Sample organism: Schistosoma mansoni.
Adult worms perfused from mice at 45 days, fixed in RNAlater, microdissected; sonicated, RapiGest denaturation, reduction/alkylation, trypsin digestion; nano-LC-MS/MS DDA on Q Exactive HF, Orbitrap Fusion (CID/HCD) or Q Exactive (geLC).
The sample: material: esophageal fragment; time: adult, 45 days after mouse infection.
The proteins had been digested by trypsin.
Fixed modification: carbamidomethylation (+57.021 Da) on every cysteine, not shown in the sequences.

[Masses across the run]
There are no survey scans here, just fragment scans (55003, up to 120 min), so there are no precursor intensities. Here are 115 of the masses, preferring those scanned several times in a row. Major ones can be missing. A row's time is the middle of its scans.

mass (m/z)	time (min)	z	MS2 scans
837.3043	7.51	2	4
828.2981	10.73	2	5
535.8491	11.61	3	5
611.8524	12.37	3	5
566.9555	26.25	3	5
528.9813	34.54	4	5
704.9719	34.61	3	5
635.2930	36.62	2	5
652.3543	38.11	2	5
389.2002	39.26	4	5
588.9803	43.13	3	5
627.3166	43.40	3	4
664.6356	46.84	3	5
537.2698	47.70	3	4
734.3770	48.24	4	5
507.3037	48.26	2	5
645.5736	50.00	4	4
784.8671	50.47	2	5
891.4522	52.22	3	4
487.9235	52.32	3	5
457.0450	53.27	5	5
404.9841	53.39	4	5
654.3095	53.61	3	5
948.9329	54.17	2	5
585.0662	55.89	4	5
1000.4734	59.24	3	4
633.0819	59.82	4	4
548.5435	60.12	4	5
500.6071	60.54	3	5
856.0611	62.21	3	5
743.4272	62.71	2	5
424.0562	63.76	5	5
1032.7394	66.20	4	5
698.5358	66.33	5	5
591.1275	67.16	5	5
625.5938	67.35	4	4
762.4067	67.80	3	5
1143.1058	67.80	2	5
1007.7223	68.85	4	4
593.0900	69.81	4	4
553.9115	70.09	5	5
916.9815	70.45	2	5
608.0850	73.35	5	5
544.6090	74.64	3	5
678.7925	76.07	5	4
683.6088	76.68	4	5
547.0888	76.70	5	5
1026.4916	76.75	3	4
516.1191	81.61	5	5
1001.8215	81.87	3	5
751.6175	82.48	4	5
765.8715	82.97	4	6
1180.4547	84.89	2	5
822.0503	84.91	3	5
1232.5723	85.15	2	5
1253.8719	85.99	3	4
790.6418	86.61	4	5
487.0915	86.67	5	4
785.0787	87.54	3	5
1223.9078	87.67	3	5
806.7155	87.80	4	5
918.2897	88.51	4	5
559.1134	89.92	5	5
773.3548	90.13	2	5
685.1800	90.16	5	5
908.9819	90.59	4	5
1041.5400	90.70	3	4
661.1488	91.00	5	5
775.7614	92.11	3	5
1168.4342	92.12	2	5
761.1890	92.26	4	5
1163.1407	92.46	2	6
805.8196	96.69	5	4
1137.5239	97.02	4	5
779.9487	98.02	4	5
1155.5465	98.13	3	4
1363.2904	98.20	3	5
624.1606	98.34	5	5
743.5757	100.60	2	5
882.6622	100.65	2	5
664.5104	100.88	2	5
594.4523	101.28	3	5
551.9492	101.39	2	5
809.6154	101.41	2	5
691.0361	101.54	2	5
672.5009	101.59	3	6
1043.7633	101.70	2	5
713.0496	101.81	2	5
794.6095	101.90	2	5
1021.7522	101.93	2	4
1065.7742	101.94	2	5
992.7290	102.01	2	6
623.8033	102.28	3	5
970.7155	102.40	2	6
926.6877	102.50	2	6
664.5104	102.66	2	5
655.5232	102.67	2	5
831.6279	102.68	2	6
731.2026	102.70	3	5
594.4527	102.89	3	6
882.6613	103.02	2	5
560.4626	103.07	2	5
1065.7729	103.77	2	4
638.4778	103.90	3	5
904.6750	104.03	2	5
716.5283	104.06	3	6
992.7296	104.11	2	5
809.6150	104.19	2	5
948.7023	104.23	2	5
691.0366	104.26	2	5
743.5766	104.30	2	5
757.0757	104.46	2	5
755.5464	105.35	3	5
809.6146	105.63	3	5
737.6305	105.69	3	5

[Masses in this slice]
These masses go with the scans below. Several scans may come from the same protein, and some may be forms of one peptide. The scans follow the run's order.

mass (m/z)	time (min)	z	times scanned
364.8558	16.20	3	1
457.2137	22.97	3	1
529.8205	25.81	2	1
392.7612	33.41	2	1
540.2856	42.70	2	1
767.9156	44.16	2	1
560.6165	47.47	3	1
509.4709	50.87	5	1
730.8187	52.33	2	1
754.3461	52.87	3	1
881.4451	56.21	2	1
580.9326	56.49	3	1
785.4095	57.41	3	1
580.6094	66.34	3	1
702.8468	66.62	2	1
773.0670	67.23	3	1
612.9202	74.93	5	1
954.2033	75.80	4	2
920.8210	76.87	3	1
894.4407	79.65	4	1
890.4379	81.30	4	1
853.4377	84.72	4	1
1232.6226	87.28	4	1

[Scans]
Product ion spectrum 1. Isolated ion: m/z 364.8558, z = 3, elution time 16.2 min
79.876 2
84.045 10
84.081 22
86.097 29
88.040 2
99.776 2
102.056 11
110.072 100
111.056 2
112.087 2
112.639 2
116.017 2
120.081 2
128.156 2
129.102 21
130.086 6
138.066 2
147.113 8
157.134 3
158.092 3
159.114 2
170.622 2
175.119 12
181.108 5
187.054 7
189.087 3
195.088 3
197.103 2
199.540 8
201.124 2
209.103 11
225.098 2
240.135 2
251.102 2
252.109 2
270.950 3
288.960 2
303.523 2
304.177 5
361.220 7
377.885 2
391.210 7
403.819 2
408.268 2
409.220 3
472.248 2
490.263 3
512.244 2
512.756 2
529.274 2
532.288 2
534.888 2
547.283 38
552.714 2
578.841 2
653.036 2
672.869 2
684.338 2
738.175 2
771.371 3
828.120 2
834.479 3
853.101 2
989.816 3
What each peak is:
* 175.119 = y1 +R
* 361.220 = y3 +SV
* 490.263 = y4 +E
* 547.283 = y5 +G
* 684.338 = y6 +H
* 771.371 = y7 +S
* 209.103 = b2 +HA
* 409.220 = b4 +LS
* 158.092 = y1-17
* 472.248 = y4-18
* 529.274 = y5-18
* 304.177 = b3-18
* 391.210 = b4-18
* 181.108 = a2
* 195.088 = int HG
* 197.103 = int SH-28
* 201.124 = int LS
* 225.098 = int SH
* 84.045 = imm E-18
* 86.097 = imm L/I
* 102.056 = imm E
* 110.072 = imm H
* 112.087 = imm R-17
Proposed peptide: HALSHGESVR - very strong
Protein: Nicotinamide-nucleotide adenylyltransferase (A0A3Q0KKL9)

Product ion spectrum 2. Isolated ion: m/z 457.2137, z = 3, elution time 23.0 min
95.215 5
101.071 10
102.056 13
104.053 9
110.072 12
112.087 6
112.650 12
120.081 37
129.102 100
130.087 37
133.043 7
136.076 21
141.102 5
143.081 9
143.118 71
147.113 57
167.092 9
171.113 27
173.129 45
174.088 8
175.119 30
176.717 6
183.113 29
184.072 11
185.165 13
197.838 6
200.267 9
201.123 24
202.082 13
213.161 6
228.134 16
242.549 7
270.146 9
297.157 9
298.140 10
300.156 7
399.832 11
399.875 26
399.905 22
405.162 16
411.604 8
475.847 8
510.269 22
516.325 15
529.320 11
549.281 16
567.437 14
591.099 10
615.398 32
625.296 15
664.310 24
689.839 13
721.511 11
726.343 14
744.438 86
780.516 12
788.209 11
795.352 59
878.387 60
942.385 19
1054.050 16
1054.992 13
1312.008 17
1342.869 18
What each peak is:
* 147.113 = y1 +K
* 549.281 = y4 +NCK
* 664.310 = y5 +D
* 795.352 = y6 +M
* 942.385 = y7 +M(+15.99)
* 228.134 = b2 +IN
* 129.102 = y1-18
* 130.087 = y1-17
* 878.387 = y7-64
* 297.157 = b3-18
* 298.140 = b3-17
* 104.053 = imm M
* 133.043 = imm C(cam)
Proposed peptide: INSIM(+15.99)MDNCKK - very strong
Protein: Adenylyl cyclase-associated protein (G4LVI8)

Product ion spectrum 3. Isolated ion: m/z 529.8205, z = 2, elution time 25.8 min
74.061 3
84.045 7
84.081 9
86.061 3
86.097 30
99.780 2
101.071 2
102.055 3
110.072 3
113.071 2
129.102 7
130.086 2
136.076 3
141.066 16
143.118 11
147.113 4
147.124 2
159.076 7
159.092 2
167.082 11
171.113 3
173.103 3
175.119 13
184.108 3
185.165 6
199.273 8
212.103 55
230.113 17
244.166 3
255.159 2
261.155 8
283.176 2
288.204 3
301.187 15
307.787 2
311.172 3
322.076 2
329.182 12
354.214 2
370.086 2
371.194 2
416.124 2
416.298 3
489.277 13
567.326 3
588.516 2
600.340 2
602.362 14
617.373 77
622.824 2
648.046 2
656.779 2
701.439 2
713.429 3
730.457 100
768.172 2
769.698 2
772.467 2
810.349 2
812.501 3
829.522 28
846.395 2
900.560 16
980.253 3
What each peak is:
* 147.113 = y1 +K
* 416.298 = y3 +LR
* 617.373 = y5 +SN
* 730.457 = y6 +I
* 829.522 = y7 +V
* 900.560 = y8 +A
* 159.076 = b2 +GT
* 230.113 = b3 +A
* 329.182 = b4 +V
* 129.102 = y1-18
* 130.086 = y1-17
* 600.340 = y5-17
* 713.429 = y6-17
* 812.501 = y7-17
* 141.066 = b2-18
* 212.103 = b3-18
* 311.172 = b4-18
* 301.187 = a4
* 143.118 = int AV-28
* 171.113 = int AV
* 74.061 = imm T
* 84.081 = imm K-17
* 86.097 = imm L/I
Proposed peptide: GTAVISNLRK - very strong
Protein: Adenylyl cyclase-associated protein (G4LVI8)

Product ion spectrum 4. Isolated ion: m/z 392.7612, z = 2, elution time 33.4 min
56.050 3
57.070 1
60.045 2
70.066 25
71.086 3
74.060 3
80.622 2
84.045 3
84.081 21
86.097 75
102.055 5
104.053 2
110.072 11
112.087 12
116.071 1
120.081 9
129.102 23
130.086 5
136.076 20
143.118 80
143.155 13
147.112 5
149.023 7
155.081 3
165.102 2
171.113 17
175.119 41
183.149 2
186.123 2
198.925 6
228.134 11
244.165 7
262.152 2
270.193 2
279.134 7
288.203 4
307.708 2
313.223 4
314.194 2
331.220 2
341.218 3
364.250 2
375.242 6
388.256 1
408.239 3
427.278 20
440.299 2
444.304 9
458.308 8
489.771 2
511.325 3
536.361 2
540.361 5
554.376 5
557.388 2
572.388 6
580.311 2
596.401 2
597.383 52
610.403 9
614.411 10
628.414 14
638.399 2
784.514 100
What each peak is:
* 175.119 = y1 +R
* 331.220 = y2 +R
* 444.304 = y3 +L
* 557.388 = y4 +I
* 614.411 = y5 +G
* 307.708 = y5^2
* 364.250 = y6^2 +L
* 171.113 = b2 +GL
* 228.134 = b3 +G
* 341.218 = b4 +I
* 610.403 = b6 +LR
* 314.194 = y2-17
* 427.278 = y3-17
* 540.361 = y4-17
* 597.383 = y5-17
* 143.118 = a2
* 313.223 = a4
* 784.514 = precursor
* 270.193 = int LR
* 440.299 = int GILR
* 86.097 = imm L/I
* 112.087 = imm R-17
Proposed peptide: GLGILRR - very strong
Protein: Smp_202690 (A0A3Q0KV25)

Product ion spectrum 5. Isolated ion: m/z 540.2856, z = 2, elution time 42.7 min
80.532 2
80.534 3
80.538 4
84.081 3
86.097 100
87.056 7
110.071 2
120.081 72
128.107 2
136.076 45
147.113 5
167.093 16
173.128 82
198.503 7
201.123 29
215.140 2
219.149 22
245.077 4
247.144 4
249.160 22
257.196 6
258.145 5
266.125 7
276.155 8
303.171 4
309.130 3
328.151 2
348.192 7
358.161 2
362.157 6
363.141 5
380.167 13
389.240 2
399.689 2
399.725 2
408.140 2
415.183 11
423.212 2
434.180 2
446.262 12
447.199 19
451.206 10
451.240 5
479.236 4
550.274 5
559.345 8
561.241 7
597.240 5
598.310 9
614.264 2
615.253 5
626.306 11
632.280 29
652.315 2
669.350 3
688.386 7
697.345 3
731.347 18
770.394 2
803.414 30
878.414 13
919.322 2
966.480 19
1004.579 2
What each peak is:
* 147.113 = y1 +K
* 276.155 = y2 +E
* 389.240 = y3 +I
* 446.262 = y4 +G
* 559.345 = y5 +L
* 688.386 = y6 +E
* 803.414 = y7 +D
* 966.480 = y8 +Y
* 258.145 = y2-18
* 249.160 = a2
* 358.161 = int DEL
* 408.140 = int YDE
* 415.183 = int DELG
* 84.081 = imm K-17
* 86.097 = imm L/I
* 136.076 = imm Y
Proposed peptide: IYDELGIEK - very strong
Protein: Retinol dehydrogenase 12 (A0A5K4F5X6)

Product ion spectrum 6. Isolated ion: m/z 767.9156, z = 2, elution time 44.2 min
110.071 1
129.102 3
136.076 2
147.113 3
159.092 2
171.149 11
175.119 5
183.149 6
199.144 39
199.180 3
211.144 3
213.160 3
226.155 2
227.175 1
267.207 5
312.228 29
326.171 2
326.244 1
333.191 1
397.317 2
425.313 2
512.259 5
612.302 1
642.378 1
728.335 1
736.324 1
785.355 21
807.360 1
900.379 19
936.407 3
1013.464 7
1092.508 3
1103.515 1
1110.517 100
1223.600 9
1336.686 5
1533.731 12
What each peak is:
* 175.119 = y1 +R
* 512.259 = y4 +HAE
* 728.335 = y6 +SE
* 785.355 = y7 +G
* 900.379 = y8 +D
* 1013.464 = y9 +I
* 1110.517 = y10 +P
* 1223.600 = y11 +L
* 612.302 = y11^2
* 1336.686 = y12 +L
* 199.144 = b2 +VV
* 312.228 = b3 +L
* 425.313 = b4 +L
* 1092.508 = y10-18
* 171.149 = a2
* 397.317 = a4
* 183.149 = int LP-28
* 199.180 = int LL-28
* 211.144 = int LP
* 213.160 = int VL
* 227.175 = int LL
* 326.171 = int PID
* 326.244 = int VLL
* 110.071 = imm H
Proposed peptide: VVLLPIDGSEHAER - very strong
Protein: Smp_202690 (A0A3Q0KV25)

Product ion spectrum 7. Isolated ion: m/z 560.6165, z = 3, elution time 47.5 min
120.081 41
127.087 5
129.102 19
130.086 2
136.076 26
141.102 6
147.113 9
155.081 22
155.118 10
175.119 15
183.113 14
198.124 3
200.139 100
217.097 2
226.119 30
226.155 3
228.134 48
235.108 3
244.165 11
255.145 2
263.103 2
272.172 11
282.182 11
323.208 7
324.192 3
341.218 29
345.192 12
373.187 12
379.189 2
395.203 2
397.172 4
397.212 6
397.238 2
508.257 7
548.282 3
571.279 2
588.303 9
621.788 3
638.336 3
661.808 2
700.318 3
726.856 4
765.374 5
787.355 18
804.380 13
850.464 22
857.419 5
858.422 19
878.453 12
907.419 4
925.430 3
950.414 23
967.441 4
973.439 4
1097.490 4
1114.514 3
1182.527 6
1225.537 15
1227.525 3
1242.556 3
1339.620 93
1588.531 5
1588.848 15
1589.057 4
What each peak is:
* 175.119 = y1 +R
* 272.172 = y2 +P
* 588.303 = y4 +CR
* 804.380 = y6 +SE
* 967.441 = y7 +Y
* 1114.514 = y8 +F
* 621.788 = y10^2 +GA
* 1339.620 = y11 +P
* 726.856 = y12^2 +I
* 228.134 = b2 +NL
* 341.218 = b3 +I
* 255.145 = y2-17
* 571.279 = y4-17
* 700.318 = y5-17
* 787.355 = y6-17
* 950.414 = y7-17
* 1097.490 = y8-17
* 1225.537 = y10-17
* 323.208 = b3-18
* 324.192 = b3-17
* 200.139 = a2
* 127.087 = int PG-28
* 155.081 = int PG
* 226.119 = int PGA
* 373.187 = int PGAF
* 120.081 = imm F
* 136.076 = imm Y
Proposed peptide: NLIPGAFYSECRPR - very strong
Protein: Retinol dehydrogenase 12 (A0A5K4F5X6)

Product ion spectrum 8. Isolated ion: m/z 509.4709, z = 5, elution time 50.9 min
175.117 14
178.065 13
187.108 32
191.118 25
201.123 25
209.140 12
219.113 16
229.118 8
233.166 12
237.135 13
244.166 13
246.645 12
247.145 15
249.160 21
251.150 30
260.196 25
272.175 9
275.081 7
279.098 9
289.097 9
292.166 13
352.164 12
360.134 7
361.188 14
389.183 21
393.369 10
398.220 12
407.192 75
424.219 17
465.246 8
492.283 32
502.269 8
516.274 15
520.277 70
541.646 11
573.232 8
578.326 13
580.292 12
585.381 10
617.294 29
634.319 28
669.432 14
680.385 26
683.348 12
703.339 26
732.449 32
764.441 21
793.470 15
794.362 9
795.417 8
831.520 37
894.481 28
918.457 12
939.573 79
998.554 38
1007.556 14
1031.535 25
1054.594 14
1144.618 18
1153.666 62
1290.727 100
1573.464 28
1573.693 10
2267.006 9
What each peak is:
* 260.196 = y2 +LK
* 669.432 = y7
* 939.573 = y9 +NR
* 1054.594 = y10 +D
* 1153.666 = y11 +V
* 1290.727 = y12 +H
* 292.166 = b2 +KY
* 407.192 = b3 +D
* 520.277 = b4 +I
* 634.319 = b5 +N
* 389.183 = b3-18
* 502.269 = b4-18
* 617.294 = b5-17
* 492.283 = a4
* 352.164 = int HVD
* 360.134 = int CQA
* 398.220 = int FLH
* 465.246 = int LHVD
Proposed peptide: KYDINCQAFLHVDNRPGAALLK - very strong
Protein: Smp_202690 (A0A3Q0KV25)

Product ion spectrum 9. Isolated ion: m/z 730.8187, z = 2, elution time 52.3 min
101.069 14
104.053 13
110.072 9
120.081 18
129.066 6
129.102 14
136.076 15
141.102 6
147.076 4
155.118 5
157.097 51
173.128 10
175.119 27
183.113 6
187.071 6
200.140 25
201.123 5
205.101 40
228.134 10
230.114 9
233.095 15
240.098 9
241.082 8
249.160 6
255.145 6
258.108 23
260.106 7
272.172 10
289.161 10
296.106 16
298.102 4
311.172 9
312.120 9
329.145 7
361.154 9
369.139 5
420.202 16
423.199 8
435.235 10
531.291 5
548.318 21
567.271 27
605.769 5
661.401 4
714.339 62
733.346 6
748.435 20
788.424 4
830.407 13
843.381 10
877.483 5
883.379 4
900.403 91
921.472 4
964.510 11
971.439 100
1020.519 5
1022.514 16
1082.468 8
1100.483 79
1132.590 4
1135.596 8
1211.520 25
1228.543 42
What each peak is:
* 175.119 = y1 +R
* 289.161 = y2 +N
* 420.202 = y3 +M
* 567.271 = y4 +F
* 714.339 = y5 +F
* 843.381 = y6 +E
* 900.403 = y7 +G
* 971.439 = y8 +A
* 1100.483 = y9 +E
* 1228.543 = y10 +Q
* 233.095 = b2 +TM
* 361.154 = b3 +Q
* 883.379 = y7-17
* 1082.468 = y9-18
* 1211.520 = y10-17
* 605.769 = y10-18^2
* 205.101 = a2
* 129.066 = int AG
* 187.071 = int GE
* 230.114 = int QE-28
* 240.098 = int QE-18
* 258.108 = int QE
* 260.106 = int MQ
* 329.145 = int QEA
* 104.053 = imm M
* 120.081 = imm F
Proposed peptide: TMQEAGEFFMNR - very strong
Protein: Adenylyl cyclase-associated protein (G4LVI8)

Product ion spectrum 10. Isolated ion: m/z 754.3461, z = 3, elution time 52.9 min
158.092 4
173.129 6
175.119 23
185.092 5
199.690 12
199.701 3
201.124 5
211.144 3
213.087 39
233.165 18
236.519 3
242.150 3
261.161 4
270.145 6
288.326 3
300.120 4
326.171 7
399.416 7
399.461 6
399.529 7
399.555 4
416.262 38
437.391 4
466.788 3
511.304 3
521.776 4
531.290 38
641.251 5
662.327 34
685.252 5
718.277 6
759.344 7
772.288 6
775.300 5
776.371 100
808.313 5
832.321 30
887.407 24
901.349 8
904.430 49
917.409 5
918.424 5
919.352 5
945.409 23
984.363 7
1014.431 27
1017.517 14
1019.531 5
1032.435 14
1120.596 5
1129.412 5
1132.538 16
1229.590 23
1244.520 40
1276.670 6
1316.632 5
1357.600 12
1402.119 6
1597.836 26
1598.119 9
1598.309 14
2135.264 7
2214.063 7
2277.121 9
What each peak is:
* 175.119 = y1 +R
* 416.262 = y3 +QI
* 531.290 = y4 +D
* 662.327 = y5 +M
* 776.371 = y6 +N
* 904.430 = y7 +Q
* 1017.517 = y8 +L
* 1132.538 = y9 +D
* 1229.590 = y10 +P
* 1316.632 = y11 +S
* 261.161 = b2 +IF
* 718.277 = b5 +CCH
* 775.300 = b6 +G
* 832.321 = b7 +G
* 945.409 = b8 +L
* 1032.435 = b9 +S
* 1244.520 = b11 +PD
* 1357.600 = b12 +L
* 158.092 = y1-17
* 759.344 = y6-17
* 887.407 = y7-17
* 1014.431 = b9-18
* 233.165 = a2
* 917.409 = a8
* 173.129 = int LS-28
* 185.092 = int SP
* 201.124 = int LS
* 213.087 = int PD
* 242.150 = int LQ
* 300.120 = int SPD
* 326.171 = int PDL
Proposed peptide: IFCCHGGLSPDLQNMDQIR - very strong
Protein: Serine/threonine-protein phosphatase (G4V7P4)

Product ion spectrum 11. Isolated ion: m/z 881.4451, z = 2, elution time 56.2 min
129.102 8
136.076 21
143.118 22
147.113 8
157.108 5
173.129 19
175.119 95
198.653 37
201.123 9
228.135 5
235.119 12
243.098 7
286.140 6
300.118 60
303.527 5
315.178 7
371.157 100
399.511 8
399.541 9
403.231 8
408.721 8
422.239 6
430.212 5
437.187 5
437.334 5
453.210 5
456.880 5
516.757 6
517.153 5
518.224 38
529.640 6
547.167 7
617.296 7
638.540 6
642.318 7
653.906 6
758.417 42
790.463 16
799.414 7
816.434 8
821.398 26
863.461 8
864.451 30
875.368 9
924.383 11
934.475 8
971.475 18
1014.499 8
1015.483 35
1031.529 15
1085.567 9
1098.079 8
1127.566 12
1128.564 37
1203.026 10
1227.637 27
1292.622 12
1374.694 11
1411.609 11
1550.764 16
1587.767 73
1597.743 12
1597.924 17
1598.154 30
What each peak is:
* 175.119 = y1 +R
* 403.231 = y3 +LD
* 816.434 = y6 +QER
* 516.757 = y8^2 +TD
* 243.098 = b2 +(+42.01)-AE
* 300.118 = b3 +G
* 371.157 = b4 +A
* 518.224 = b5 +F
* 617.296 = b6 +V
* 1587.767 = b14
* 157.108 = y1-18
* 799.414 = y6-17
* 1014.499 = y8-18
* 1015.483 = y8-17
* 1128.564 = y9-17
* 1227.637 = y10-17
* 1374.694 = y11-17
Proposed peptide: (+42.01)-AEGAFVITDQERLDR - very strong
Protein: NADH dehydrogenase [ubiquinone] iron-sulfur protein 5 (G4VNQ8)

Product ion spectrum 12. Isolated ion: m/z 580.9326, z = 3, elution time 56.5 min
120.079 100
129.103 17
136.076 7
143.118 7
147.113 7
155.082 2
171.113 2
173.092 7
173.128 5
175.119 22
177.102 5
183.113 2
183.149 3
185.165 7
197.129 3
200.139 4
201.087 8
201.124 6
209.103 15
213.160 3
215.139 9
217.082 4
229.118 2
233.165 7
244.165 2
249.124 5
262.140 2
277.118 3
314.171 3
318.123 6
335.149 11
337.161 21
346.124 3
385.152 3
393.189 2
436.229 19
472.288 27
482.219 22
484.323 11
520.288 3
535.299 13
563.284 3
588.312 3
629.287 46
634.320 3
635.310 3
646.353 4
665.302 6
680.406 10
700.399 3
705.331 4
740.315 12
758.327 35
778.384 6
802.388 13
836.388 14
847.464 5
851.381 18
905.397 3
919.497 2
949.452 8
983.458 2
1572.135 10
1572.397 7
What each peak is:
* 175.119 = y1 +R
* 335.149 = y2 +C
* 482.219 = y3 +F
* 629.287 = y4 +F
* 758.327 = y5 +E
* 905.397 = y6 +F
* 209.103 = b2 +AH
* 337.161 = b3 +Q
* 436.229 = b4 +V
* 535.299 = b5 +V
* 836.388 = b8 +EDG
* 983.458 = b9 +F
* 318.123 = y2-17
* 740.315 = y5-18
* 201.124 = int VE-28
* 229.118 = int VE
* 249.124 = int FE-28
* 277.118 = int FE
* 120.079 = imm F
Proposed peptide: AHQVVEDGFEFFCR - very strong
Protein: Serine/threonine-protein phosphatase (G4V7P4)

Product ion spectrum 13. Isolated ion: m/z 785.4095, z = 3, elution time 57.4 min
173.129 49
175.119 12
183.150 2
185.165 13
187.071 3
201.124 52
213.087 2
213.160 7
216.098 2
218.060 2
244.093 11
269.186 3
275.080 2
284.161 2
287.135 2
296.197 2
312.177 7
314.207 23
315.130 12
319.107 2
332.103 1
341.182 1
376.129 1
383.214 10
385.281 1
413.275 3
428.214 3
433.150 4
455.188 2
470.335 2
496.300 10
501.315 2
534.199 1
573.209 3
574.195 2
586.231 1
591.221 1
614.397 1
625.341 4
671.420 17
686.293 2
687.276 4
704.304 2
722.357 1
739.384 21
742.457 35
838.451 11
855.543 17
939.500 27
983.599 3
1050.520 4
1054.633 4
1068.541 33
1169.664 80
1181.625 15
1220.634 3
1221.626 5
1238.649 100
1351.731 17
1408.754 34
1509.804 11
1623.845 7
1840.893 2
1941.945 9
What each peak is:
* 175.119 = y1 +R
* 312.177 = y2 +H
* 383.214 = y3 +A
* 496.300 = y4 +L
* 625.341 = y5 +E
* 739.384 = y6 +N
* 838.451 = y7 +V
* 939.500 = y8 +T
* 1068.541 = y9 +E
* 1181.625 = y10 +L
* 1238.649 = y11 +G
* 1351.731 = y12 +I
* 1408.754 = y13 +G
* 1509.804 = y14 +T
* 1623.845 = y15 +N
* 1840.893 = y17 +GC
* 1941.945 = y18 +T
* 201.124 = b2 +TV
* 314.207 = b3 +I
* 413.275 = b4 +V
* 722.357 = y6-17
* 1220.634 = y11-18
* 1221.626 = y11-17
* 296.197 = b3-18
* 173.129 = a2
* 385.281 = a4
* 185.165 = int VI-28
* 213.160 = int VI
* 216.098 = int NT
* 218.060 = int GC
* 244.093 = int NE
* 275.080 = int CN
* 319.107 = int TGC
* 332.103 = int GCN
* 376.129 = int CNT
* 428.214 = int NELA
* 433.150 = int TGCN
Proposed peptide: TVIVTGCNTGIGLETVNELAHR - very strong
Protein: Retinol dehydrogenase 12 (A0A5K4F5X6)

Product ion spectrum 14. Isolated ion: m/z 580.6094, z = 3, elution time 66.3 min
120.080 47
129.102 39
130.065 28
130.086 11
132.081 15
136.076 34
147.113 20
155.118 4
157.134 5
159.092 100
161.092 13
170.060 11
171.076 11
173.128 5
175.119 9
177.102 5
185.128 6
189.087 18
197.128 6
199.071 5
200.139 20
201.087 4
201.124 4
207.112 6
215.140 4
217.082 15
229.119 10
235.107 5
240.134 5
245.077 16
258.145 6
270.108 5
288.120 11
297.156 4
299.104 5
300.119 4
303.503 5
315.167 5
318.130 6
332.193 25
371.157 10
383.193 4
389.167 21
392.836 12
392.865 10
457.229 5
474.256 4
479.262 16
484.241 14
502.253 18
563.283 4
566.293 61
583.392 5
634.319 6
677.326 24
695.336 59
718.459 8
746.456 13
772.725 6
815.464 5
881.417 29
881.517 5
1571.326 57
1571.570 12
What each peak is:
* 147.113 = y1 +K
* 332.193 = y3 +GQ
* 479.262 = y4 +F
* 240.134 = y4^2
* 566.293 = y5 +S
* 695.336 = y6 +E
* 881.417 = y7 +W
* 189.087 = b2 +TS
* 318.130 = b3 +E
* 389.167 = b4 +A
* 502.253 = b5 +L
* 129.102 = y1-18
* 130.086 = y1-17
* 258.145 = y2-17
* 315.167 = y3-17
* 677.326 = y6-18
* 171.076 = b2-18
* 300.119 = b3-18
* 371.157 = b4-18
* 484.241 = b5-18
* 161.092 = a2
* 474.256 = a5
* 157.134 = int AL-28
* 185.128 = int AL
* 199.071 = int SE-18
* 201.087 = int EA
* 201.124 = int ID-28
* 207.112 = int SF-28
* 217.082 = int SE
* 229.119 = int ID
* 235.107 = int SF
* 245.077 = int DE
* 270.108 = int SEA-18
* 288.120 = int SEA
* 120.080 = imm F
* 159.092 = imm W
Proposed peptide: TSEALIDEWESFGQK - very strong
Protein: Retinol dehydrogenase 12 (A0A5K4F5X6)

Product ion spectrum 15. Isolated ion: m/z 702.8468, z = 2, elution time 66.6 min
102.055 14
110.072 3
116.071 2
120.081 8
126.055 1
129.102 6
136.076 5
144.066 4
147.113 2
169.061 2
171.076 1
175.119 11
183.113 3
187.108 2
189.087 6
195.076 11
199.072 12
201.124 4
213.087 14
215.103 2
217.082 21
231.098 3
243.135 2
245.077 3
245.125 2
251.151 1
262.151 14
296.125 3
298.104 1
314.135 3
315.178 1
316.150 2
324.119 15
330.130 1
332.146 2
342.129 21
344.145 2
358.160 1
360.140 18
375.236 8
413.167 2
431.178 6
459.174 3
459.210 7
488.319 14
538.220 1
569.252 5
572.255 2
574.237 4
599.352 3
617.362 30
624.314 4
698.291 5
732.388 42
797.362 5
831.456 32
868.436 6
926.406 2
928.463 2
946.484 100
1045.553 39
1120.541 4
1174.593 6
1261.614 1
What each peak is:
* 175.119 = y1 +R
* 262.151 = y2 +S
* 375.236 = y3 +I
* 488.319 = y4 +L
* 617.362 = y5 +E
* 732.388 = y6 +D
* 831.456 = y7 +V
* 946.484 = y8 +D
* 1045.553 = y9 +V
* 1174.593 = y10 +E
* 144.066 = b1 +(+42.01)-T
* 231.098 = b2 +S
* 360.140 = b3 +E
* 459.210 = b4 +V
* 574.237 = b5 +D
* 245.125 = y2-17
* 599.352 = y5-18
* 213.087 = b2-18
* 342.129 = b3-18
* 116.071 = a1
* 332.146 = a3
* 183.113 = int IS-18
* 187.108 = int VD-28
* 189.087 = int SE-28
* 199.072 = int SE-18
* 201.124 = int IS
* 215.103 = int VD
* 217.082 = int SE
* 243.135 = int EL
* 245.077 = int DE
* 316.150 = int SEV
* 330.130 = int DVD
* 344.145 = int EVD
* 358.160 = int DEL
* 431.178 = int SEVD
* 459.174 = int DVDE
* 102.055 = imm E
Proposed peptide: (+42.01)-TSEVDVDELISR - very strong
Protein: Serine/threonine-protein phosphatase (G4V7P4)
Likely interfering peptide: LHPEFPFIEAEVEYACR/3 at m/z 703.00, with b2 251.151, y4 569.252, b5 624.314, y5 698.291, y6 797.362, b7 868.436, y7 926.406

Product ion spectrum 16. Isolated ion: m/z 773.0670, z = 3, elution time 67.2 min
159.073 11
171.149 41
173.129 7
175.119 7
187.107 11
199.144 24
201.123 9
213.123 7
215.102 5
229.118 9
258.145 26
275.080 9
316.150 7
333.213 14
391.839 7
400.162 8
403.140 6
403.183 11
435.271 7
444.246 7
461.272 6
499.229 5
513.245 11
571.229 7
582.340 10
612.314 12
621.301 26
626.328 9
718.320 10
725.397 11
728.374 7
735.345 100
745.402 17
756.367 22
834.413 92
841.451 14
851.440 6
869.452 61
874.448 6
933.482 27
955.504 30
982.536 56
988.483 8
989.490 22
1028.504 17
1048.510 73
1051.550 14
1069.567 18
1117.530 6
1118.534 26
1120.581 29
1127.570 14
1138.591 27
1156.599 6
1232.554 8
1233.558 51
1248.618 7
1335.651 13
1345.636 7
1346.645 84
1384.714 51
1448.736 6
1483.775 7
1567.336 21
What each peak is:
* 333.213 = y3 +SVK
* 461.272 = y4 +Q
* 621.301 = y5 +C
* 735.345 = y6 +N
* 834.413 = y7 +V
* 933.482 = y8 +V
* 1048.510 = y9 +D
* 1248.618 = y11 +SI
* 1335.651 = y12 +S
* 1448.736 = y13 +I
* 258.145 = b3 +TGV
* 756.367 = b7
* 869.452 = b8 +L
* 982.536 = b9 +I
* 1069.567 = b10 +S
* 1156.599 = b11 +S
* 1384.714 = b13 +ID
* 1483.775 = b14 +V
* 444.246 = y4-17
* 718.320 = y6-17
* 851.440 = b8-18
* 1051.550 = b10-18
* 1138.591 = b11-18
* 728.374 = a7
* 841.451 = a8
* 173.129 = int IS-28
* 187.107 = int SV
* 201.123 = int IS
* 215.102 = int DV
* 229.118 = int ID
* 275.080 = int NC
* 316.150 = int SID
* 400.162 = int FDH
* 403.140 = int NCQ
* 403.183 = int SSID
* 499.229 = int VFDH
* 513.245 = int FDHL
Proposed peptide: TGVVFDHLISSIDVVNCQSVK - very strong
Protein: Adenylyl cyclase-associated protein (G4LVI8)
Likely interfering peptide: VVLDENEYFLFR/2 at m/z 772.39, with y1 175.119, b2 199.144, y3 435.271, y4 582.340, y5 745.402, y6 874.448, y7 988.483, y8 1117.530, y9 1232.554, y10 1345.636

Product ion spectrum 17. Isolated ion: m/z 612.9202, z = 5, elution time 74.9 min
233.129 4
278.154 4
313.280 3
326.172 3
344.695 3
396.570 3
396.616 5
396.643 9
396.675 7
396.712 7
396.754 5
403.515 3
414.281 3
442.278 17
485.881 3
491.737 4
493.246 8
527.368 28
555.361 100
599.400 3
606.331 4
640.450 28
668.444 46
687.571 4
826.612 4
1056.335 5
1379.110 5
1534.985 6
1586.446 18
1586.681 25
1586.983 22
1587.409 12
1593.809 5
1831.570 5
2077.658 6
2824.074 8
What each peak is:
* 278.154 = y2 +MK
* 493.246 = y4 +TN
* 606.331 = y5 +L
* 442.278 = b4
* 555.361 = b5 +L
* 668.444 = b6 +L
* 414.281 = a4
* 527.368 = a5
* 640.450 = a6
* 326.172 = int PID
Proposed peptide: SRVVLLPIDGSEHAERAFQWYLTNMK - weak
Protein: Smp_202690 (A0A3Q0KV25), if the peptide is right

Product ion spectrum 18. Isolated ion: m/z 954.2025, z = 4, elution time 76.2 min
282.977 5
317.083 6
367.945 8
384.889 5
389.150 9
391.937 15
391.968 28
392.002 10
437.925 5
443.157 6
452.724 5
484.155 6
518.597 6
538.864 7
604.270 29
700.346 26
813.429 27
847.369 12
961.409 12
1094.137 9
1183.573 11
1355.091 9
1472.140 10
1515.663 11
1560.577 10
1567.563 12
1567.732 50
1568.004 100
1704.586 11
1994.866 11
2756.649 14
What each peak is:
* 604.270 = y5
* 847.369 = y7 +GW
* 961.409 = y8 +N
* 1515.663 = y13
* 700.346 = b6
* 813.429 = b7 +I
* 1183.573 = b11
* 389.150 = int LCD
Proposed peptide: IMRPSDIPDTGLLCDILWSDPDKDVNGWAENDR - weak
Protein: Serine/threonine-protein phosphatase (G4V7P4), if the peptide is right

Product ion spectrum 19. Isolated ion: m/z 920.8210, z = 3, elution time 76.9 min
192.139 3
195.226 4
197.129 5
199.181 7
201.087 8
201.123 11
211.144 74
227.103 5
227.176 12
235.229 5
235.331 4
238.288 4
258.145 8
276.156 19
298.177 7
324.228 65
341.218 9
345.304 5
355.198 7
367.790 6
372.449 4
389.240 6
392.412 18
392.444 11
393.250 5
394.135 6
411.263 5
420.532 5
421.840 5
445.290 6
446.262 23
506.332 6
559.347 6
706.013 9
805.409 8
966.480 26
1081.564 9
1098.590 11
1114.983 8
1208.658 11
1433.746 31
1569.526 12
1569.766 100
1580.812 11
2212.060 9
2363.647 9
What each peak is:
* 276.156 = y2 +EK
* 389.240 = y3 +I
* 446.262 = y4 +G
* 559.347 = y5 +L
* 966.480 = y8 +YDE
* 1433.746 = y12
* 1580.812 = y13 +F
* 201.123 = b2 +SI
* 298.177 = b3 +P
* 411.263 = b4 +I
* 258.145 = y2-18
* 393.250 = b4-18
* 506.332 = b5-18
* 324.228 = int IPI
* 341.218 = int LIN
* 355.198 = int PEK
Proposed peptide: SIPILINNAGADFPEKIYDELGIEK via the M+1 peak - moderate / SIPILINN(+0.98)AGADFPEKIYDELGIEK - very weak / SIPILIN(+0.98)NAGADFPEKIYDELGIEK - very weak
Either deamidation, or the instrument picked a heavier isotope.
Protein: Retinol dehydrogenase 12 (A0A5K4F5X6)

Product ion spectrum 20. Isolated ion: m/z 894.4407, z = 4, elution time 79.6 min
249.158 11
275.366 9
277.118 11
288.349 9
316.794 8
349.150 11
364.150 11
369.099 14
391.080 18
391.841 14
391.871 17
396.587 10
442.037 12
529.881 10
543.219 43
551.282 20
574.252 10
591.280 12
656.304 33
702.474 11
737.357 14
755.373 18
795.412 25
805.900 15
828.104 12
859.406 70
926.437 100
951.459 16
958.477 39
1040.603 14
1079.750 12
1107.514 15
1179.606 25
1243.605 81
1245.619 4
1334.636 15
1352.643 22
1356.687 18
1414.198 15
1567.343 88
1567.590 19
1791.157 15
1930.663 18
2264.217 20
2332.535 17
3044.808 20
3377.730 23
What each peak is:
* 551.282 = y5
* 859.406 = y8 +GNH
* 958.477 = y9 +V
* 1243.605 = y12 +GDI
* 1356.687 = y13 +I
* 277.118 = b2 +EF
* 543.219 = b4 +HE
* 656.304 = b5 +I
* 755.373 = b6 +V
* 926.437 = b8 +NG
* 1352.643 = b12
* 795.412 = y8-64
* 1179.606 = y12-64
* 737.357 = b6-18
* 1334.636 = b12-18
* 805.900 = b14-18^2
* 349.150 = int NSF
* 364.150 = int SFE
Proposed peptide: EFHEIVNGPLSEYLLNSFEIGDIVGNHASM(+15.99)VK - strong
Protein: Adenylyl cyclase-associated protein (G4LVI8)

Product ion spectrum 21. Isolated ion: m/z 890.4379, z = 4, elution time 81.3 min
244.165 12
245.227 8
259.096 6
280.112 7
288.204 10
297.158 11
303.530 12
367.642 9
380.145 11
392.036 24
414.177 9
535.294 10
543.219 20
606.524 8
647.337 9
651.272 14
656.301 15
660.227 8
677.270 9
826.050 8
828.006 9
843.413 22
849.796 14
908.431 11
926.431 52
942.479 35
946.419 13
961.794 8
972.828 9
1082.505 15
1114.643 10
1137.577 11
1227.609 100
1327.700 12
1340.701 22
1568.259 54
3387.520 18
Against scan 20, this peptide measures about 16.01 Da lighter. The peaks in common include that scan's b4, b5 and b8. Shifted by that mass: scan 20's y8 to 843.413, y9 to 942.479, y12 to 1227.609, y13 to 1340.701.
What each peak is:
* 535.294 = y5
* 843.413 = y8 +GNH
* 942.479 = y9 +V
* 1227.609 = y12 +GDI
* 1340.701 = y13 +I
* 414.177 = b3 +EFH
* 543.219 = b4 +E
* 656.301 = b5 +I
* 926.431 = b8 +VNG
* 908.431 = b8-18
* 380.145 = int SEY
Proposed peptide: EFHEIVNGPLSEYLLNSFEIGDIVGNHASMVK - strong
Protein: Adenylyl cyclase-associated protein (G4LVI8)

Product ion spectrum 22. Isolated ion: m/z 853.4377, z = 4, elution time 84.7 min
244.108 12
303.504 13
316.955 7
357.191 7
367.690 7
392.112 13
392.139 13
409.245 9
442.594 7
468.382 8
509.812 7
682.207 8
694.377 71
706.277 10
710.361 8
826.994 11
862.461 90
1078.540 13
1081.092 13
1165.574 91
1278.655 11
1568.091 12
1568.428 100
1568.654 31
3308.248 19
What each peak is:
* 409.245 = y3 +YVK
* 694.377 = y6 +PST
* 862.461 = y8 +PA
* 1078.540 = y10 +DT
* 1165.574 = y11 +S
* 1278.655 = y12 +L
* 244.108 = int GW
* 357.191 = int LGW
Proposed peptide: SSKFFNHLSAVAESVTALGWLSDTPAPSTYVK - weak
Protein: Adenylyl cyclase-associated protein (G4LVI8), if the peptide is right

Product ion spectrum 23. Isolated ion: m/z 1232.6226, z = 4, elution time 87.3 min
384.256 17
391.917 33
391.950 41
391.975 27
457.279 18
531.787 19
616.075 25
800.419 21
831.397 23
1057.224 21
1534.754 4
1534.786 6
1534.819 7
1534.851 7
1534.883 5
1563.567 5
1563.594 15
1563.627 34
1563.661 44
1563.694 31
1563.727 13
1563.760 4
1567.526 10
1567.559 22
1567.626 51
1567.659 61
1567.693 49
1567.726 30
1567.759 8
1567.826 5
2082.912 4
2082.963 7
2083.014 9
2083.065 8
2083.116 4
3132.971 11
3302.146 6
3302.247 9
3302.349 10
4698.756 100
What each peak is: no assignments
Proposed peptide: no reliable match

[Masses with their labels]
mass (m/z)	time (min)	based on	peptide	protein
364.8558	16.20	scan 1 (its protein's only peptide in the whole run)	HALSHGESVR	Nicotinamide-nucleotide adenylyltransferase (A0A3Q0KKL9) (rests on one peptide)
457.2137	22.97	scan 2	INSIM(+15.99)MDNCKK	Adenylyl cyclase-associated protein (G4LVI8)
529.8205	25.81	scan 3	GTAVISNLRK	Adenylyl cyclase-associated protein (G4LVI8)
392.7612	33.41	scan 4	GLGILRR	Smp_202690 (A0A3Q0KV25)
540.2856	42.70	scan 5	IYDELGIEK	Retinol dehydrogenase 12 (A0A5K4F5X6)
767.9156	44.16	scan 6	VVLLPIDGSEHAER	Smp_202690 (A0A3Q0KV25)
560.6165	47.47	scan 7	NLIPGAFYSECRPR	Retinol dehydrogenase 12 (A0A5K4F5X6)
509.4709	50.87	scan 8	KYDINCQAFLHVDNRPGAALLK	Smp_202690 (A0A3Q0KV25)
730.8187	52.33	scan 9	TMQEAGEFFMNR	Adenylyl cyclase-associated protein (G4LVI8)
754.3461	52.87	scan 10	IFCCHGGLSPDLQNMDQIR	Serine/threonine-protein phosphatase (G4V7P4)
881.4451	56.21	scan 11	(+42.01)-AEGAFVITDQERLDR	NADH dehydrogenase [ubiquinone] iron-sulfur protein 5 (G4VNQ8)
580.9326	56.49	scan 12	AHQVVEDGFEFFCR	Serine/threonine-protein phosphatase (G4V7P4)
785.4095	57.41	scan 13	TVIVTGCNTGIGLETVNELAHR	Retinol dehydrogenase 12 (A0A5K4F5X6)
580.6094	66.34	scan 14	TSEALIDEWESFGQK	Retinol dehydrogenase 12 (A0A5K4F5X6)
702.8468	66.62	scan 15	(+42.01)-TSEVDVDELISR	Serine/threonine-protein phosphatase (G4V7P4)
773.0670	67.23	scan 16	TGVVFDHLISSIDVVNCQSVK	Adenylyl cyclase-associated protein (G4LVI8)
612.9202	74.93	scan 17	SRVVLLPIDGSEHAERAFQWYLTNMK (uncertain)	Smp_202690 (A0A3Q0KV25), if the peptide is right
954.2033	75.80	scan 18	IMRPSDIPDTGLLCDILWSDPDKDVNGWAENDR (uncertain)	Serine/threonine-protein phosphatase (G4V7P4), if the peptide is right
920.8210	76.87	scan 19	SIPILINNAGADFPEKIYDELGIEK via the M+1 peak (uncertain)	Retinol dehydrogenase 12 (A0A5K4F5X6)
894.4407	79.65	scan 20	EFHEIVNGPLSEYLLNSFEIGDIVGNHASM(+15.99)VK	Adenylyl cyclase-associated protein (G4LVI8)
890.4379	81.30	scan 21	EFHEIVNGPLSEYLLNSFEIGDIVGNHASMVK	Adenylyl cyclase-associated protein (G4LVI8)
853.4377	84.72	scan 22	SSKFFNHLSAVAESVTALGWLSDTPAPSTYVK (uncertain)	Adenylyl cyclase-associated protein (G4LVI8), if the peptide is right
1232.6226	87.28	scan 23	unlabelled	-

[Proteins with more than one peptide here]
- Scans 2, 3, 9, 16, 20 and 21: 5 peptides of Adenylyl cyclase-associated protein (G4LVI8). These scans cover residues 46-77, 156-167, 268-277 and 371-402 of its 478 residues. Scan 22 may belong here too.
- Scans 4, 6 and 8: 3 peptides of Smp_202690 (A0A3Q0KV25). These scans cover residues 10-23, 90-111 and 127-133 of its 157 residues. Scan 17 may belong here too.
- Scans 5, 7, 13, 14 and 19: 5 peptides of Retinol dehydrogenase 12 (A0A5K4F5X6). These scans cover residues 49-70, 138-162, 293-306 and 324-338 of its 338 residues.
- Scans 10, 12 and 15: 3 peptides of Serine/threonine-protein phosphatase (G4V7P4). These scans cover residues 2-13, 167-185 and 245-258 of its 322 residues. Scan 18 may belong here too.